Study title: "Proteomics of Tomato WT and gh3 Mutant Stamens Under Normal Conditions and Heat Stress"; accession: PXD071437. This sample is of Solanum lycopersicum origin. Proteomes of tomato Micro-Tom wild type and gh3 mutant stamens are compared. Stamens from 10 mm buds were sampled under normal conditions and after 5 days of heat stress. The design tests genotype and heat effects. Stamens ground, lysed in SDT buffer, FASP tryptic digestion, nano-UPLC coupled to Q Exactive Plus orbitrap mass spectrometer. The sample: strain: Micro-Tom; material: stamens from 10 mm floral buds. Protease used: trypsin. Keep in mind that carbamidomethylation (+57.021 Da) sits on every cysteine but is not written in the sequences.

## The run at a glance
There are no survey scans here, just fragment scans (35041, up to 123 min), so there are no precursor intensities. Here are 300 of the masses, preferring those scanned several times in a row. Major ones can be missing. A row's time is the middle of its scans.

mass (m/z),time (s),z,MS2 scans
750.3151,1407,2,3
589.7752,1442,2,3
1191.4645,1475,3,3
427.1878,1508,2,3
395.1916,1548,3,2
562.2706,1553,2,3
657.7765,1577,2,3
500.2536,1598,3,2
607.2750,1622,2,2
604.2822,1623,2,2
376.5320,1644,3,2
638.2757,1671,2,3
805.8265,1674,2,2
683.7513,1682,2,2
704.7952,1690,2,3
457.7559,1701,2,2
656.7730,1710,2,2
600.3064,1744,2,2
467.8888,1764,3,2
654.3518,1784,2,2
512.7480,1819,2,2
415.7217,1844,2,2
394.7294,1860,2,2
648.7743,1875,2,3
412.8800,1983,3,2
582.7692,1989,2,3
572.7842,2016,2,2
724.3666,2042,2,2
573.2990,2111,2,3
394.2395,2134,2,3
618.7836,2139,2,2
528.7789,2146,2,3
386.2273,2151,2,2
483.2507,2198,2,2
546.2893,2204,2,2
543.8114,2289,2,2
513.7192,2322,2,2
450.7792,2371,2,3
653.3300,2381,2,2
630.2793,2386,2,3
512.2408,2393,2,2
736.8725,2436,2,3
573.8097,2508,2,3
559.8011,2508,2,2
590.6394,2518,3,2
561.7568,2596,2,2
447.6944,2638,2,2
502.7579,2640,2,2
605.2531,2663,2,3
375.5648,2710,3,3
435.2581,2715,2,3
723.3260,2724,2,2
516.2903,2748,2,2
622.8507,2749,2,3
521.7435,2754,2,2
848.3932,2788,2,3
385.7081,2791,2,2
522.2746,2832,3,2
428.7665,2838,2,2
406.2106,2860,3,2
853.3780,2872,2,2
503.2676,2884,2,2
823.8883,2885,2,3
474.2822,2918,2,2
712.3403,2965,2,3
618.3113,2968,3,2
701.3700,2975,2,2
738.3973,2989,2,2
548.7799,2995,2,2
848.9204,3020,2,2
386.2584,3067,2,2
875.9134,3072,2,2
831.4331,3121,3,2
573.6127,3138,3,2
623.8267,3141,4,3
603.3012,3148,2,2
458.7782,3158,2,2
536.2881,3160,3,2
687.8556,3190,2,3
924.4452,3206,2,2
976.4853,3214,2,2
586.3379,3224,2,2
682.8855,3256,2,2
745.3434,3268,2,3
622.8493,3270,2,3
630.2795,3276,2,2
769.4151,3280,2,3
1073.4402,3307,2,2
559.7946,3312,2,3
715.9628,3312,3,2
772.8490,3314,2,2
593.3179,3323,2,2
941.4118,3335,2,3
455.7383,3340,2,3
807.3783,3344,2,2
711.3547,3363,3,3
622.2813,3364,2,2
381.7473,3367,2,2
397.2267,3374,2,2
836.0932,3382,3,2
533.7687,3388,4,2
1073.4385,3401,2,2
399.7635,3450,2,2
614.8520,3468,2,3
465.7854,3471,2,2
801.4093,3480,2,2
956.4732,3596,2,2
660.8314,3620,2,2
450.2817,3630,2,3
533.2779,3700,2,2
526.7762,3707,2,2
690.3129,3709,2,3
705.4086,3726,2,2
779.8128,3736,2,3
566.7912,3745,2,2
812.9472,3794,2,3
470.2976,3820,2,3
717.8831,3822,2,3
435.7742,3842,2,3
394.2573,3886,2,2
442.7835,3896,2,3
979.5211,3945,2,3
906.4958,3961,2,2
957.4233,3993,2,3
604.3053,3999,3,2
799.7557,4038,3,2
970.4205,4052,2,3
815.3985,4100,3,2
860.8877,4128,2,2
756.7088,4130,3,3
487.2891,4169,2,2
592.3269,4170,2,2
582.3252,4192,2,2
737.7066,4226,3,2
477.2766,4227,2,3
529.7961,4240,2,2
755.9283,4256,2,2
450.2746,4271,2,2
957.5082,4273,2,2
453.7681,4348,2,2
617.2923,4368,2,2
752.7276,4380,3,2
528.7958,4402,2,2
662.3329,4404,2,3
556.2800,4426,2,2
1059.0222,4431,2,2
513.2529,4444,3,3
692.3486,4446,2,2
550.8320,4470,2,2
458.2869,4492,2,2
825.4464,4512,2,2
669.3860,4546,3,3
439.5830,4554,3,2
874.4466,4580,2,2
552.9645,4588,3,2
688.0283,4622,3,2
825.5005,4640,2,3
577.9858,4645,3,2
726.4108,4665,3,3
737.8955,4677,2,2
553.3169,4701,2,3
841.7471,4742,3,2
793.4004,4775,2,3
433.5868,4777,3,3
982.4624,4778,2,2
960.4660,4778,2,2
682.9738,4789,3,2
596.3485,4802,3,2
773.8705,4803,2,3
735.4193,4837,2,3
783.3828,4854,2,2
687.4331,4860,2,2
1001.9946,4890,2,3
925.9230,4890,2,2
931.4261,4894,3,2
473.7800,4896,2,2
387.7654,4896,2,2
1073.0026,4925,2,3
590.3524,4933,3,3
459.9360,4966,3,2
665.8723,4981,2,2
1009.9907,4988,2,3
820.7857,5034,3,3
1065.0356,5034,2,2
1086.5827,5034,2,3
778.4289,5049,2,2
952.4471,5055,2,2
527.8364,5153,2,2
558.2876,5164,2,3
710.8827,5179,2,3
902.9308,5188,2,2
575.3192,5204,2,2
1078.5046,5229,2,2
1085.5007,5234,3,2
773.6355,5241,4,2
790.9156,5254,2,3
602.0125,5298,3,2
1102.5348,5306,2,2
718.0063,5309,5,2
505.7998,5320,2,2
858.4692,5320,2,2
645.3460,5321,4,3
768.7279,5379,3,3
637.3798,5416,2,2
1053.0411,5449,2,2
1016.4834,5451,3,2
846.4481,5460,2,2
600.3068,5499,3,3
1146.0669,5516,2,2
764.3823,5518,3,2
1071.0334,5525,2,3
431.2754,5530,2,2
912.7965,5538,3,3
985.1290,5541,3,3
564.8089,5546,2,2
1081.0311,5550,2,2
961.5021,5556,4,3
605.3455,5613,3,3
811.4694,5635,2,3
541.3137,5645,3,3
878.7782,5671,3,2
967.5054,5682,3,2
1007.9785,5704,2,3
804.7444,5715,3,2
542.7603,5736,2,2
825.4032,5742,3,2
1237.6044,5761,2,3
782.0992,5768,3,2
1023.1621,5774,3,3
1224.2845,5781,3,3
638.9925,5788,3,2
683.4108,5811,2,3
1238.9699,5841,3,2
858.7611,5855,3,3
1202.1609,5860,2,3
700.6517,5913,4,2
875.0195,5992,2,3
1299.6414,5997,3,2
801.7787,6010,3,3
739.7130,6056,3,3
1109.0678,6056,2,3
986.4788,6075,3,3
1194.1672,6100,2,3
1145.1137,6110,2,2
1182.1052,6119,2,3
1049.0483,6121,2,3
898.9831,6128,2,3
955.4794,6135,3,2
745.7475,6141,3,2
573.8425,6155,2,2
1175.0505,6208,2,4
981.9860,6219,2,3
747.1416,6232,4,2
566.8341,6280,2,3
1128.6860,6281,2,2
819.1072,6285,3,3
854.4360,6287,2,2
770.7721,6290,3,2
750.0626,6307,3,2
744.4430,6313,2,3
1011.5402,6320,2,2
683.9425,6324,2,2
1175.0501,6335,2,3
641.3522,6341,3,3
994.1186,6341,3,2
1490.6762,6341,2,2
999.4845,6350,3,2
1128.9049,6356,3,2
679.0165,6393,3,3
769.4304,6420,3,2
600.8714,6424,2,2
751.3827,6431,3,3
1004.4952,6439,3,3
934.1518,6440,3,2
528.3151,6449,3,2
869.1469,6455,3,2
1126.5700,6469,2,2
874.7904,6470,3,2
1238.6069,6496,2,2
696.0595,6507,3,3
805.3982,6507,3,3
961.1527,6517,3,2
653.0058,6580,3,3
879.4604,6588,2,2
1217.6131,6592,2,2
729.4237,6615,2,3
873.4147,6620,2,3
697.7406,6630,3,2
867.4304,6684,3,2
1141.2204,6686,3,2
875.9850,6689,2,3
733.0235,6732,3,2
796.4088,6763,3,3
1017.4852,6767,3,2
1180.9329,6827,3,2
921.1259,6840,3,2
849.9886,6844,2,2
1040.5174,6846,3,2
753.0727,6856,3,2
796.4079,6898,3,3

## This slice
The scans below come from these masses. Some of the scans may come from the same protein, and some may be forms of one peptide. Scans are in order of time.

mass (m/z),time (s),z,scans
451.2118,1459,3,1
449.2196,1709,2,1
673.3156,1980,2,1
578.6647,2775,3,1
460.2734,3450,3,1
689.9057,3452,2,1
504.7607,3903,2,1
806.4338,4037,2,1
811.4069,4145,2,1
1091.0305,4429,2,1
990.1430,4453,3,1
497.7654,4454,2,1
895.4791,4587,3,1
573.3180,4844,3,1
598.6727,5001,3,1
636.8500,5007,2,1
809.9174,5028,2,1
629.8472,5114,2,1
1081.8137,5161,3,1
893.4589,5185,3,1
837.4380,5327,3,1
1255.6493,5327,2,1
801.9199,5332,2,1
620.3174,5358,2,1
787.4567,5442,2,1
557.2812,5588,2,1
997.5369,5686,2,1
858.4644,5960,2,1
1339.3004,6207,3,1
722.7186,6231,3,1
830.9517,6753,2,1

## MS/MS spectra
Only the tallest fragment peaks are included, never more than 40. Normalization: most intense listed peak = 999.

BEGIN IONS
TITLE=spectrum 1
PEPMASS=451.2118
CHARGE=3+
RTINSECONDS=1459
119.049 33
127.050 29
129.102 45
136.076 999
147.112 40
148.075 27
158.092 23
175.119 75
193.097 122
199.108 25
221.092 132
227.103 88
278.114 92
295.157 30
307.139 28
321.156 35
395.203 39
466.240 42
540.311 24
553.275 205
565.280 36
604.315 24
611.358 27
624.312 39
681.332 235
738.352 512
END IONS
Fragment annotation: none made
Assignment: none found

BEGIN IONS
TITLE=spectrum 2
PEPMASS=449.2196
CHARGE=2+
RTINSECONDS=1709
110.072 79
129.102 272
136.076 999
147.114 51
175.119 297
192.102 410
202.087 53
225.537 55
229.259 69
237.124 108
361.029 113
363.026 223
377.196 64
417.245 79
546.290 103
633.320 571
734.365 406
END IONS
Fragment annotation:
175.119 y1
417.245 y3
546.290 y4
633.320 y5
734.365 y6
237.124 a2
136.076 immonium Y
Assignment: YTSELER (almost certain)

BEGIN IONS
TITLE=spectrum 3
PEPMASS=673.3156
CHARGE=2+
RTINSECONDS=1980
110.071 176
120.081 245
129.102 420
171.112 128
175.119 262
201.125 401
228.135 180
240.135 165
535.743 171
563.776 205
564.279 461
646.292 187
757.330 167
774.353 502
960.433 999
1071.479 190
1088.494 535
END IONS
Fragment annotation:
175.119 y1
646.292 y5
774.353 y6
960.433 y7
1088.494 y8
757.330 y6-NH3
535.743 y8-H2O++
240.135 b3-H2O
228.135 internal-VQ
Assignment: ASVQWQQNNDR (almost certain)

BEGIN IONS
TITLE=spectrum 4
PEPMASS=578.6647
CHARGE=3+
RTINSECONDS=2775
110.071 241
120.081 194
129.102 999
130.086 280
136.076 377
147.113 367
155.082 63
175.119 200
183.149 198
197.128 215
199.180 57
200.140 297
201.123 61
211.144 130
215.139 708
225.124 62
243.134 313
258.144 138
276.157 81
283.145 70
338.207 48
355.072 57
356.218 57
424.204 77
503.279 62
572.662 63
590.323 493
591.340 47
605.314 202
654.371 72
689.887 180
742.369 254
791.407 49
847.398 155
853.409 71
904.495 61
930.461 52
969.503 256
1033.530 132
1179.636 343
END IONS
Fragment annotation:
147.113 y1
276.157 y2
605.314 y5
742.369 y6
969.503 y8
1179.636 y10
590.323 y10++
654.371 y11++
689.887 y12++
243.134 b2
356.218 b3
129.102 y1-H2O
130.086 y1-NH3
258.144 y2-H2O
853.409 y7-NH3
225.124 b2-H2O
338.207 b3-H2O
215.139 a2
572.662 prec-H2O+++
183.149 internal-PI-CO
200.140 internal-AK
211.144 internal-PI
110.071 immonium H
Assignment: ELIAKPIVQHSEIEK (almost certain)

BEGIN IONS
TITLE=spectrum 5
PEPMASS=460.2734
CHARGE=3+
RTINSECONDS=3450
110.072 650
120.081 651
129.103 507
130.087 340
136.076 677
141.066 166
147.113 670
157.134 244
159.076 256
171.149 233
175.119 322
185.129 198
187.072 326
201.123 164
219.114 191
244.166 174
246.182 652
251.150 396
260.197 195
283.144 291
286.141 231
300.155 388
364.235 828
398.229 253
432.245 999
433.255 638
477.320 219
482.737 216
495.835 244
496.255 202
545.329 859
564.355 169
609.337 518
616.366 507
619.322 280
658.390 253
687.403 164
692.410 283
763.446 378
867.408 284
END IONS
Fragment annotation:
147.113 y1
246.182 y2
432.245 y4
545.329 y5
616.366 y6
687.403 y7
364.235 b3
477.320 b4
564.355 b5
692.410 b6
763.446 b7
129.103 y1-H2O
130.087 y1-NH3
157.134 internal-AI-CO
159.076 internal-GE-CO
185.129 internal-AI
187.072 internal-GE
201.123 internal-IS
251.150 internal-IH
286.141 internal-GEV
300.155 internal-IGE
110.072 immonium H
Assignment: LIHISQAAIGEVK (almost certain)

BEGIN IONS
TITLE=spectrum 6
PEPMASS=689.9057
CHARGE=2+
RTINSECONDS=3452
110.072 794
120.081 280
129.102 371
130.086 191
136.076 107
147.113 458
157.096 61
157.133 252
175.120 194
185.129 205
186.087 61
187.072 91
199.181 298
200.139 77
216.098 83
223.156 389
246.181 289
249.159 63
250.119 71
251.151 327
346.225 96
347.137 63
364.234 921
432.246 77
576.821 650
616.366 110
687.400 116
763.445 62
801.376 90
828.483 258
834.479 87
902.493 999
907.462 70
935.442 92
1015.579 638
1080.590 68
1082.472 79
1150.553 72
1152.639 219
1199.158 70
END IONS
The same neutral mass as scan 5, at another charge and at about the same time. Shared peaks include that scan's b3, b7, y1, y2, y4, y6 and y7.
Fragment annotation:
147.113 y1
246.181 y2
432.246 y4
616.366 y6
687.400 y7
902.493 y9
1015.579 y10
1152.639 y11
576.821 y11++
364.234 b3
763.445 b7
834.479 b8
129.102 y1-H2O
130.086 y1-NH3
346.225 b3-H2O
199.181 a2
157.133 internal-AI-CO
185.129 internal-AI
187.072 internal-GE
216.098 internal-SQ
223.156 internal-IH-CO
251.151 internal-IH
110.072 immonium H
Assignment: LIHISQAAIGEVK (almost certain)

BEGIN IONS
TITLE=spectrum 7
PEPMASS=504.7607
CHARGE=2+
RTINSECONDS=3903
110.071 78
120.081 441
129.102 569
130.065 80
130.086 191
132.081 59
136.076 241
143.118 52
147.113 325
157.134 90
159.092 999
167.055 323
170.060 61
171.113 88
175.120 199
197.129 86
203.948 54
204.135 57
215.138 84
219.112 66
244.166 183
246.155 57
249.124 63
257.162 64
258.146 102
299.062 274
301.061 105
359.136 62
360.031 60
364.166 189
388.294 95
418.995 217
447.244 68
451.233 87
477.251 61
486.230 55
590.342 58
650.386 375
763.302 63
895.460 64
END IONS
Fragment annotation: none made
Assignment: unidentified

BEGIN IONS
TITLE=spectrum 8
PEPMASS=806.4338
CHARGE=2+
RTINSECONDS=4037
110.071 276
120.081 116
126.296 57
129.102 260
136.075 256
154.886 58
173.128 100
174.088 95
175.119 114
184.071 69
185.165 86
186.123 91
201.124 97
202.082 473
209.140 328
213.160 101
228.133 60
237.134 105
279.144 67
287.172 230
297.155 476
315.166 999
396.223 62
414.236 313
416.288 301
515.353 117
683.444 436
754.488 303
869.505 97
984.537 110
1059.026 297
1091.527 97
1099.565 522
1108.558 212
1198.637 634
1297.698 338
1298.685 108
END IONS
Fragment annotation: none made
Assignment: no peptide assigned

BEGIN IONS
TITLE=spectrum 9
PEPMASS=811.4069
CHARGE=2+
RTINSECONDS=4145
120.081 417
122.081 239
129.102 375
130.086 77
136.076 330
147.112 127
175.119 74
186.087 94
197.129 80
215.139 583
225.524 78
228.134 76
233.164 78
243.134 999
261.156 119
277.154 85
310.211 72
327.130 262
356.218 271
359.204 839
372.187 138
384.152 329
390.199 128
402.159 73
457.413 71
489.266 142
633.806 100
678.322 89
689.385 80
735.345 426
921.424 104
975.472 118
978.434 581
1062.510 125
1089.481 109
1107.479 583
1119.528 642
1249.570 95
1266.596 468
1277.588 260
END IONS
Fragment annotation:
147.112 y1
261.156 y2
390.199 y3
489.266 y4
689.385 y6
975.472 y9
1062.510 y10
1119.528 y11
1266.596 y12
633.806 y12++
243.134 b2
356.218 b3
129.102 y1-H2O
130.086 y1-NH3
372.187 y3-H2O
1249.570 y12-NH3
215.139 a2
120.081 immonium F
Assignment: ELIFGSGNDSLVENK (almost certain)
Probable second peptide in the scan: ESQGIEGWGGFDPSR, 2+, precursor 811.37. Ions: y1 175.119, y3 359.204, b4 402.159, y6 678.322, y7 735.345, y8 921.424, y10 1107.479, y12 1277.588

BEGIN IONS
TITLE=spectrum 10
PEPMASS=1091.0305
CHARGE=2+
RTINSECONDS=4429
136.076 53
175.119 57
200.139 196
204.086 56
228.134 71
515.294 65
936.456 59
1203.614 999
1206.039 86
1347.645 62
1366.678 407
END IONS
Fragment annotation:
175.119 y1
936.456 y8
1203.614 y11
1366.678 y12
228.134 internal-GLG
136.076 immonium Y
Assignment: GDIEEGTLYPGLGYGENQLR (about even)

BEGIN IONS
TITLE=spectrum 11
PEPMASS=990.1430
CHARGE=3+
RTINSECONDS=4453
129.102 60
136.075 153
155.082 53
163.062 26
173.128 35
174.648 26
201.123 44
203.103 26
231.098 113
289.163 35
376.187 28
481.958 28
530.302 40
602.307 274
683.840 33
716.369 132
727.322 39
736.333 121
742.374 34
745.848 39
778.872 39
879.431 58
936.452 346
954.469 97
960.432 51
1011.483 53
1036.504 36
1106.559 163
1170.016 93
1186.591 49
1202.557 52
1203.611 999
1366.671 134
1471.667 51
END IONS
Fragment annotation:
530.302 y4
716.369 y6
879.431 y7
936.452 y8
1106.559 y10
1203.611 y11
602.307 y11++
1366.671 y12
683.840 y12++
231.098 b2
960.432 b10
1202.557 b12
1186.591 y11-NH3
1471.667 b15-H2O
736.333 b15-H2O++
1036.504 b21-H2O++
203.103 a2
155.082 internal-PG
136.075 immonium Y
Assignment: TESDGGIKGDIEEGTLYPGLGYGENQLR (highly likely)

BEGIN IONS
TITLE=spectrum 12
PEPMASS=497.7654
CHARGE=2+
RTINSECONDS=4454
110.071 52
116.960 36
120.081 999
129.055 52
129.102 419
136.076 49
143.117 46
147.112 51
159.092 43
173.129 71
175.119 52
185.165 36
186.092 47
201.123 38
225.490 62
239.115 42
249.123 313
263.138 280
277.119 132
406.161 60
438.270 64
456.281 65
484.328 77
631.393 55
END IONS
Fragment annotation: none made
Assignment: no confident match

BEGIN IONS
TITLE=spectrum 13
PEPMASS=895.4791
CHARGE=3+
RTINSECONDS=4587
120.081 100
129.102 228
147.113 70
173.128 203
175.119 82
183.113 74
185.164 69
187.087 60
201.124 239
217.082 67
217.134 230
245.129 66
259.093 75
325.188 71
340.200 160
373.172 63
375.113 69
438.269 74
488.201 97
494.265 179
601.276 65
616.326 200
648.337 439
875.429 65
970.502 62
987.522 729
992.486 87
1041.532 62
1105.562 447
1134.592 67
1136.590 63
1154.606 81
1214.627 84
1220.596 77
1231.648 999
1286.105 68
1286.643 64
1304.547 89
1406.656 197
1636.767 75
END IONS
Fragment annotation: none made
Assignment: not identified

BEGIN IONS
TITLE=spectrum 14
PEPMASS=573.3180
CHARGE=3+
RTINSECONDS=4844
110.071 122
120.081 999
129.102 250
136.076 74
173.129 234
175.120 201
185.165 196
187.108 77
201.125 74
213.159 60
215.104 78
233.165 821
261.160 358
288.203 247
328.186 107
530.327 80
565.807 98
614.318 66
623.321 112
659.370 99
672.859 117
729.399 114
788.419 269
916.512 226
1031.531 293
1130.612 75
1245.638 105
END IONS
Fragment annotation:
175.120 y1
288.203 y2
530.327 y4
659.370 y5
788.419 y6
916.512 y7
1031.531 y8
1130.612 y9
565.807 y9++
1245.638 y10
623.321 y10++
672.859 y11++
729.399 y12++
261.160 b2
614.318 y10-H2O++
233.165 a2
185.165 internal-LV-CO
187.108 internal-VD-CO
213.159 internal-LV
215.104 internal-VD
328.186 internal-LVD
120.081 immonium F
Assignment: FILVDVDKEEIELR (almost certain)

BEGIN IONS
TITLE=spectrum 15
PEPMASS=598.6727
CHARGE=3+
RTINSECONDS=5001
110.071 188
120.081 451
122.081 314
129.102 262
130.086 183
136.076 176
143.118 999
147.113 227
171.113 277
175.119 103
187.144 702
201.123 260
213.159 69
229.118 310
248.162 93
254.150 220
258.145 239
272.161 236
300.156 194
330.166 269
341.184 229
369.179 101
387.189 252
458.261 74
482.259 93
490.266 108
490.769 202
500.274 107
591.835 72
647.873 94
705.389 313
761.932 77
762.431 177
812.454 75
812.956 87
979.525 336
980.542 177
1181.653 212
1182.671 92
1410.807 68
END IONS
Fragment annotation:
147.113 y1
248.162 y2
1181.653 y10
705.389 y12++
761.932 y13++
272.161 b3
129.102 y1-H2O
130.086 y1-NH3
254.150 b3-H2O
187.144 a2
136.076 immonium Y
Assignment: ITGLIDEYNASIKKTK (more likely than not); or IGTLIDEYNASIKKTK (less likely); or ITGLDIEYNASIKKTK (less likely)

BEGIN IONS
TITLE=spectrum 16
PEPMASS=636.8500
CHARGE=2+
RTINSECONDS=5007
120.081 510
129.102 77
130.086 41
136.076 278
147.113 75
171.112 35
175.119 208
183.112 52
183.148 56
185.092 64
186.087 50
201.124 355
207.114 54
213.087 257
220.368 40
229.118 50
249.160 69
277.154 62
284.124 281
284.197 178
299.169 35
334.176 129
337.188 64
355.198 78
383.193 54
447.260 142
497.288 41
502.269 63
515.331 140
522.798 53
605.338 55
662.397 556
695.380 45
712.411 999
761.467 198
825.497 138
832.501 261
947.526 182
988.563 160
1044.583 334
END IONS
Fragment annotation:
175.119 y1
515.331 y5
662.397 y6
761.467 y7
832.501 y8
947.526 y9
1044.583 y10
522.798 y10++
229.118 b2
201.124 a2
185.092 internal-PD-CO
213.087 internal-PD
284.124 internal-PDA
383.193 internal-VPDA
120.081 immonium F
Assignment: EVPDAVFGGLIR (almost certain)
Probable second peptide in the scan: LGIYIPLGGVNR, 2+, precursor 636.38. Ions: b2 171.112, b3 284.197, b4 447.260, y7 712.411, y8 825.497, y9 988.563

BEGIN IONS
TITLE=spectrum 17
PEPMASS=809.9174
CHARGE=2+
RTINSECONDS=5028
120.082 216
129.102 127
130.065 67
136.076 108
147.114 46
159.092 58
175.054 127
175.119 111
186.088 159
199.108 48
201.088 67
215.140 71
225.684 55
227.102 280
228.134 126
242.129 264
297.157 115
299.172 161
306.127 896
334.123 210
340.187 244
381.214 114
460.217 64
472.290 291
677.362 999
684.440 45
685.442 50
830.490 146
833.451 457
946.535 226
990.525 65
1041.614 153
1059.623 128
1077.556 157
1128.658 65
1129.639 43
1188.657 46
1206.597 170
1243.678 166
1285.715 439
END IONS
Fragment annotation:
147.114 y1
381.214 y3
677.362 y6
833.451 y8
946.535 y9
1059.623 y10
1188.657 y11
1285.715 y12
334.123 b2
129.102 y1-H2O
306.127 a2
199.108 internal-PE-CO
227.102 internal-PE
297.157 internal-PAQ
340.187 internal-PEL
460.217 internal-PAQY
136.076 immonium Y
159.092 immonium W
Assignment: M[Oxidation]WPELIGVPAQYAK (almost certain)

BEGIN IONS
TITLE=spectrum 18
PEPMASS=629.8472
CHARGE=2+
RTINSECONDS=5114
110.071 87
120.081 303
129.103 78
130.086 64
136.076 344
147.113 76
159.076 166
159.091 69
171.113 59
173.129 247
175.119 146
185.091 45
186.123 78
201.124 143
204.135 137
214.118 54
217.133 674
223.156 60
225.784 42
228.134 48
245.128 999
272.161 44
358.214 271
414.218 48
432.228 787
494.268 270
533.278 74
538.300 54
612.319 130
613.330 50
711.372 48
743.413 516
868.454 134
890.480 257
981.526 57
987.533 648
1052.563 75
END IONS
Fragment annotation:
147.113 y1
204.135 y2
432.228 y4
533.278 y5
743.413 y7
890.480 y8
987.533 y9
494.268 y9++
159.076 b2
272.161 b3
129.103 y1-H2O
130.086 y1-NH3
186.123 y2-H2O
414.218 y4-H2O
612.319 y6-H2O
171.113 internal-GI
217.133 internal-PF-CO
245.128 internal-PF
358.214 internal-IPF
120.081 immonium F
Assignment: TGIPFLPTPMGK (almost certain)

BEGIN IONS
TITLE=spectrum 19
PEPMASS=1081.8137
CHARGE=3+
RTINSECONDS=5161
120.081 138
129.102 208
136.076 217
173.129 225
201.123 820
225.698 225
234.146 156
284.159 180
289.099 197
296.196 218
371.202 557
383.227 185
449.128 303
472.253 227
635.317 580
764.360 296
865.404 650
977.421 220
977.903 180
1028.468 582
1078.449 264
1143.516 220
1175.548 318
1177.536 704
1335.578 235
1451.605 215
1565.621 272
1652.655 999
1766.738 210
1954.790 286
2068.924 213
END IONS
Fragment annotation:
234.146 y2
371.202 y3
472.253 y4
635.317 y5
764.360 y6
865.404 y7
1028.468 y8
1175.548 y9
1335.578 y10
1565.621 y12
1652.655 y13
977.421 y16++
201.123 b2
1078.449 b9
1177.536 b10
2068.924 b18
129.102 y1-H2O
296.196 b3-H2O
383.227 b4-H2O
173.129 a2
289.099 internal-QC
449.128 internal-QCC
120.081 immonium F
136.076 immonium Y
Assignment: ISLSTQCCQVLSTISDDCFYTEYTHSK (almost certain)

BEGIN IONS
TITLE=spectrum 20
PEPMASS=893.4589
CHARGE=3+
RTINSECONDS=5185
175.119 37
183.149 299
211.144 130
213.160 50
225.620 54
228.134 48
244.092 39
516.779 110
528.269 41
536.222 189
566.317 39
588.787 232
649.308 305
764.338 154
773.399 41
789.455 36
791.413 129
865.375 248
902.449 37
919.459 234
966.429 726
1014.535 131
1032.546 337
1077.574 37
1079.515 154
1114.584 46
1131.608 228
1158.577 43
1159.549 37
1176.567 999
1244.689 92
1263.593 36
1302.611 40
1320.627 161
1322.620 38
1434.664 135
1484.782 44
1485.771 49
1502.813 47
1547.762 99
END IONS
Fragment annotation:
175.119 y1
536.222 y4
649.308 y5
764.338 y6
865.375 y7
966.429 y8
1079.515 y9
1176.567 y10
588.787 y10++
1263.593 y11
1320.627 y12
1434.664 y13
1547.762 y14
244.092 b2
791.413 b7
919.459 b8
1032.546 b9
516.779 b9++
1131.608 b10
566.317 b10++
1244.689 b11
1502.813 b14
1158.577 y10-H2O
1159.549 y10-NH3
1302.611 y12-H2O
773.399 b7-H2O
902.449 b8-NH3
1014.535 b9-H2O
1114.584 b10-NH3
1484.782 b14-H2O
1485.771 b14-NH3
183.149 internal-PL-CO
211.144 internal-PL
213.160 internal-IV
228.134 internal-VQ
528.269 internal-PITTD
Assignment: ENPLTHVQIVLNGSPITTDLSCNR (almost certain)

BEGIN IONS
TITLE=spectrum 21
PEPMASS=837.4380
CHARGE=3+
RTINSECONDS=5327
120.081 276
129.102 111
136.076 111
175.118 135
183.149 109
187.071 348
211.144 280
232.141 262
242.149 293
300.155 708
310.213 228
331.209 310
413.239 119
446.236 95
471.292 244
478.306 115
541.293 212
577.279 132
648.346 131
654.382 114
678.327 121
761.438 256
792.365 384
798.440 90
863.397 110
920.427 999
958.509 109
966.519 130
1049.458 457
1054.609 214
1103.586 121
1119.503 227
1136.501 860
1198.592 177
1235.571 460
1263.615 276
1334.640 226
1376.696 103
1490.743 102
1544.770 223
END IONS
Fragment annotation:
175.118 y1
232.141 y2
331.209 y3
446.236 y4
577.279 y5
678.327 y6
792.365 y7
863.397 y8
920.427 y9
1049.458 y10
1136.501 y11
1235.571 y12
1334.640 y13
1544.770 y15
187.071 b2
300.155 b3
413.239 b4
541.293 b5
654.382 b6
798.440 b8
966.519 b10
183.149 internal-PI-CO
211.144 internal-PI
242.149 internal-LQ
310.213 internal-PIV
478.306 internal-PAPIV
Assignment: DAILQLGSPAPIVVSEGANTMDVGR (almost certain)

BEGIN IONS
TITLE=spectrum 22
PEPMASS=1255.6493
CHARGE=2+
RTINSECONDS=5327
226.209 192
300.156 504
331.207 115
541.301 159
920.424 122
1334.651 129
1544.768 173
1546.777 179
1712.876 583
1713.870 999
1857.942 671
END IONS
The same neutral mass as scan 21, in a different charge state and at about the same time. Shared peaks include scan 21's b3, b5, y3, y9, y13 and y15.
Fragment annotation:
331.207 y3
920.424 y9
1334.651 y13
1544.768 y15
1712.876 y17
300.156 b3
541.301 b5
1713.870 y17 M+1
Assignment: DAILQLGSPAPIVVSEGANTMDVGR (highly likely)

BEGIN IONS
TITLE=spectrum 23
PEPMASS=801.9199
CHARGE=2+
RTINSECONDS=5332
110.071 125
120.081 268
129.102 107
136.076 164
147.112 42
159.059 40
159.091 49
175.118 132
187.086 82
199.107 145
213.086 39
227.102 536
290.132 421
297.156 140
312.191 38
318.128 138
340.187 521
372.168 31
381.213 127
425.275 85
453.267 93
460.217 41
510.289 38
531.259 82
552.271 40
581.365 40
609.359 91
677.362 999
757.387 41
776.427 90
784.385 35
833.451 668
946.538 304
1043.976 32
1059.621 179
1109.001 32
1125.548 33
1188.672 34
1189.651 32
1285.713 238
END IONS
Relative to scan 17, this peptide measures about 16.00 Da lighter. Shared peaks include that scan's y1, y3, y6, y8, y9, y10, y11 and y12. Shifted by that mass: scan 17's b2 to 318.128.
Fragment annotation:
147.112 y1
381.213 y3
677.362 y6
776.427 y7
833.451 y8
946.538 y9
1059.621 y10
1188.672 y11
1285.713 y12
318.128 b2
129.102 y1-H2O
290.132 a2
199.107 internal-PE-CO
227.102 internal-PE
297.156 internal-PAQ
340.187 internal-PEL
460.217 internal-PAQY
510.289 internal-PELIG
531.259 internal-PAQYA
609.359 internal-PELIGV
136.076 immonium Y
159.091 immonium W
Assignment: MWPELIGVPAQYAK (almost certain)

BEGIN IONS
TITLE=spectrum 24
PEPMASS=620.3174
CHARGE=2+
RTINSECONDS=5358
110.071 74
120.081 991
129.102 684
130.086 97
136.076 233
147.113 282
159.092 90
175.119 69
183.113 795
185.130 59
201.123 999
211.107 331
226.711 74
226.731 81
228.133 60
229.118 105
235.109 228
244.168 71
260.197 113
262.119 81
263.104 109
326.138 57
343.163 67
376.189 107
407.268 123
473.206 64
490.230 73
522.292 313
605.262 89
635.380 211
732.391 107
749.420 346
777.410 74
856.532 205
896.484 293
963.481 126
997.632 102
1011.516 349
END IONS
Fragment annotation:
147.113 y1
260.197 y2
407.268 y3
522.292 y4
635.380 y5
749.420 y6
896.484 y7
1011.516 y8
229.118 b2
605.262 b5
129.102 y1-H2O
130.086 y1-NH3
732.391 y6-NH3
211.107 b2-H2O
326.138 b3-H2O
473.206 b4-H2O
201.123 a2
228.133 internal-NI
235.109 internal-DF-CO
262.119 internal-FN
263.104 internal-DF
343.163 internal-NID
376.189 internal-IDF
490.230 internal-DFNI
120.081 immonium F
Assignment: EVDFNIDFLK (almost certain)

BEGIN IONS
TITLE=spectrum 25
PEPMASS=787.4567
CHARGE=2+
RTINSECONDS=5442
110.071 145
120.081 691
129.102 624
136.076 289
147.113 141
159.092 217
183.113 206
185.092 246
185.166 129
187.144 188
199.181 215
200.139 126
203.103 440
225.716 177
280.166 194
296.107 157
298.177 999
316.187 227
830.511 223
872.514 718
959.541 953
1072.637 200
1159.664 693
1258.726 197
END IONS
Fragment annotation:
147.113 y1
872.514 y8
959.541 y9
1072.637 y10
1159.664 y11
1258.726 y12
203.103 b2
316.187 b3
129.102 y1-H2O
185.092 b2-H2O
298.177 b3-H2O
Assignment: TTIVSISPLSVIESK (almost certain)

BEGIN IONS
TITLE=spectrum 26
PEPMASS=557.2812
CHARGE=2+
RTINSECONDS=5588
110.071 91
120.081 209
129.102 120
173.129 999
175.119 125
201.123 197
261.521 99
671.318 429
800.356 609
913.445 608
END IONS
Fragment annotation:
175.119 y1
671.318 y5
800.356 y6
913.445 y7
201.123 b2
173.129 a2
120.081 immonium F
Assignment: SLLEDFFSR (almost certain)

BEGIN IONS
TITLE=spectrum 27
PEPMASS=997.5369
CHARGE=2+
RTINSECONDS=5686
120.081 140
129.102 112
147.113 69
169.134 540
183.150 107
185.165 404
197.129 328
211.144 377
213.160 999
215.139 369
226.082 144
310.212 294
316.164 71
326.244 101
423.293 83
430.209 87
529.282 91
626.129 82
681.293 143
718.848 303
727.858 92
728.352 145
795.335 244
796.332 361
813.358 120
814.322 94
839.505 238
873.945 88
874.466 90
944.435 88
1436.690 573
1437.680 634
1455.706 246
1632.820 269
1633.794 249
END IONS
Fragment annotation: none made
Assignment: no peptide assigned

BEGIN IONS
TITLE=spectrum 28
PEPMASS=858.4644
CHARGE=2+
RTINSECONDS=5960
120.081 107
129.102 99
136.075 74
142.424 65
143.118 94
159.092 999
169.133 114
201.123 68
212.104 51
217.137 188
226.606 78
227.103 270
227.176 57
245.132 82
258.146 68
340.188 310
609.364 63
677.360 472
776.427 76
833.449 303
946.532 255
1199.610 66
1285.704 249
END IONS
Compared with scan 23, the neutral mass is about 113.09 Da heavier. Recurring here: scan 23's y6, y7, y8, y9 and y12.
Fragment annotation:
677.360 y6
776.427 y7
833.449 y8
946.532 y9
1285.704 y12
245.132 b2
129.102 y1-H2O
201.123 y2-NH3
217.137 a2
227.103 internal-PE
227.176 internal-LI
340.188 internal-PEL
136.075 immonium Y
159.092 immonium W
Assignment: LMWPELIGVPAQYAK (highly likely)

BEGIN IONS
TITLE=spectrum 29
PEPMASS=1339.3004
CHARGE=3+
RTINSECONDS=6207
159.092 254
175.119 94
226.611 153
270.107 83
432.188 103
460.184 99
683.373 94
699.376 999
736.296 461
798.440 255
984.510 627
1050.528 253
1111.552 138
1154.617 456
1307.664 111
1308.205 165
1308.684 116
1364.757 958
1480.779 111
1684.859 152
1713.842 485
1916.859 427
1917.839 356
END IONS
Fragment annotation: none made
Assignment: no reliable match

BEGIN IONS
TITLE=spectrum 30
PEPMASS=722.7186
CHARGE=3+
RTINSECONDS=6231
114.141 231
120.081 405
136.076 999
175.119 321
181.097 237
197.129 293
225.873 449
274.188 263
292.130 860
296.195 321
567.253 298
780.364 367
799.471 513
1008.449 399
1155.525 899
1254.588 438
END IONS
Fragment annotation:
175.119 y1
567.253 y5
780.364 y8
1008.449 y10
1155.525 y11
1254.588 y12
292.130 b2
799.471 b7
197.129 internal-PV
296.195 internal-PVV
120.081 immonium F
136.076 immonium Y
Assignment: YQLPVVVIVFNNGGVYGGDR (highly likely)

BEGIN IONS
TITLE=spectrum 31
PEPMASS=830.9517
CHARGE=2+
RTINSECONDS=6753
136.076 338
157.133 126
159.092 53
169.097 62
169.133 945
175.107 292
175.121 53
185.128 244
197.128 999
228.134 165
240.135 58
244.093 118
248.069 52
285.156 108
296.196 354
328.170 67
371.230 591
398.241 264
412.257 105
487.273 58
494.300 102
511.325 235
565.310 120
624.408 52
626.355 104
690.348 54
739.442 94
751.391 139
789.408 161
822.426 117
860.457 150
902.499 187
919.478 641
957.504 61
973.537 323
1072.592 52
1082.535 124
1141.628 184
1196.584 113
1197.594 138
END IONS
Fragment annotation:
175.107 y2
371.230 y4
185.128 b2
398.241 b4
511.325 b5
624.408 b6
739.442 b7
902.499 b8
973.537 b9
494.300 b5-NH3
1141.628 b11-H2O
157.133 a2
285.156 internal-AVN
296.196 internal-PVV
328.170 internal-MPV
136.076 immonium Y
Assignment: IAVNILDYAVSMPVVG (almost certain)

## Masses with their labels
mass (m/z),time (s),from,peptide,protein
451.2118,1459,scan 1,unknown,-
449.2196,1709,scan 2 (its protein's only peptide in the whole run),YTSELER,BZIP domain-containing protein (A0A3Q7G679) (rests on one peptide)
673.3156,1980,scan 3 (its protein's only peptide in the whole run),ASVQWQQNNDR,Arf-GAP domain-containing protein (A0A3Q7HEV4) (rests on one peptide)
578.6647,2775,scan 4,ELIAKPIVQHSEIEK,2-hydroxyacyl-CoA lyase (A0A3Q7FCM3)
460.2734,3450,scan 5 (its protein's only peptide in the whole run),LIHISQAAIGEVK,Nucleoplasmin-like domain-containing protein (A0A3Q7IYY3) (rests on one peptide)
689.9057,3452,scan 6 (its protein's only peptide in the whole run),LIHISQAAIGEVK,Nucleoplasmin-like domain-containing protein (A0A3Q7IYY3) (rests on one peptide)
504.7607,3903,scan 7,unknown,-
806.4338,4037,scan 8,unknown,-
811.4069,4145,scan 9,ELIFGSGNDSLVENK,Acyl-CoA dehydrogenase IBR3 (A0A3Q7GNQ4)
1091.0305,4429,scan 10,GDIEEGTLYPGLGYGENQLR (uncertain),"BI1-like protein (A0A3Q7EI70), if the peptide is right"
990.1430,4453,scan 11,TESDGGIKGDIEEGTLYPGLGYGENQLR,BI1-like protein (A0A3Q7EI70)
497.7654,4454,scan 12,unknown,-
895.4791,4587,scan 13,unknown,-
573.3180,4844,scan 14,FILVDVDKEEIELR,2-hydroxyacyl-CoA lyase (A0A3Q7FCM3)
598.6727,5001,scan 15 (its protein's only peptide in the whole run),ITGLIDEYNASIKKTK (uncertain),"Rubisco LSMT substrate-binding domain-containing protein (A0A3Q7HM76), if the peptide is right (rests on one peptide)"
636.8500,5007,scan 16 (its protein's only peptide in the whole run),EVPDAVFGGLIR,Pre-mRNA-splicing factor SYF1 (A0A3Q7EIE2) (rests on one peptide)
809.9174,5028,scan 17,M[Oxidation]WPELIGVPAQYAK,Uncharacterized protein (A0A3Q7I8R1)
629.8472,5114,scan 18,TGIPFLPTPMGK,2-hydroxyacyl-CoA lyase (A0A3Q7FCM3)
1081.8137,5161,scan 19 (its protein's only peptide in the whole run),ISLSTQCCQVLSTISDDCFYTEYTHSK,Prolamin-like domain-containing protein (A0A3Q7GA93) (rests on one peptide)
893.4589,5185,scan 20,ENPLTHVQIVLNGSPITTDLSCNR,Uncharacterized protein (A0A3Q7I8R1)
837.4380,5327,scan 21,DAILQLGSPAPIVVSEGANTMDVGR,2-hydroxyacyl-CoA lyase (A0A3Q7FCM3)
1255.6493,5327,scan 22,DAILQLGSPAPIVVSEGANTMDVGR,2-hydroxyacyl-CoA lyase (A0A3Q7FCM3)
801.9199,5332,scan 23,MWPELIGVPAQYAK,Uncharacterized protein (A0A3Q7I8R1)
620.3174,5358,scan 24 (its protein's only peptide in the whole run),EVDFNIDFLK,Uncharacterized protein (A0A3Q7G859) (rests on one peptide)
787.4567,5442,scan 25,TTIVSISPLSVIESK,Nucleoporin Nup133/Nup155-like N-terminal domain-containing protein (A0A3Q7H7U1)
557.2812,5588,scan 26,SLLEDFFSR,Nucleoporin Nup133/Nup155-like N-terminal domain-containing protein (A0A3Q7H7U1)
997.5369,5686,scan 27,unknown,-
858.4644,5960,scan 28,LMWPELIGVPAQYAK,Uncharacterized protein (A0A3Q7I8R1)
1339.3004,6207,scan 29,unknown,-
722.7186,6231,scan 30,YQLPVVVIVFNNGGVYGGDR,2-hydroxyacyl-CoA lyase (A0A3Q7FCM3)
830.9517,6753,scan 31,IAVNILDYAVSMPVVG,Uncharacterized protein (A0A3Q7I8R1)

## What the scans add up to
- Scans 4, 14, 18, 21, 22 and 30: 5 peptides of 2-hydroxyacyl-CoA lyase (LOC101264774, A0A3Q7FCM3). These scans cover residues 196-210, 245-256, 306-319, 390-414 and 475-494 of its 574 residues.
- Scans 17, 20, 23, 28 and 31: 4 peptides of Uncharacterized protein (A0A3Q7I8R1). These scans cover residues 166-180, 186-209 and 212-227 of its 227 residues.
- Scans 25 and 26: 2 peptides of Nucleoporin Nup133/Nup155-like N-terminal domain-containing protein (LOC101246938, A0A3Q7H7U1). These scans cover residues 321-335 and 565-573 of its 1481 residues.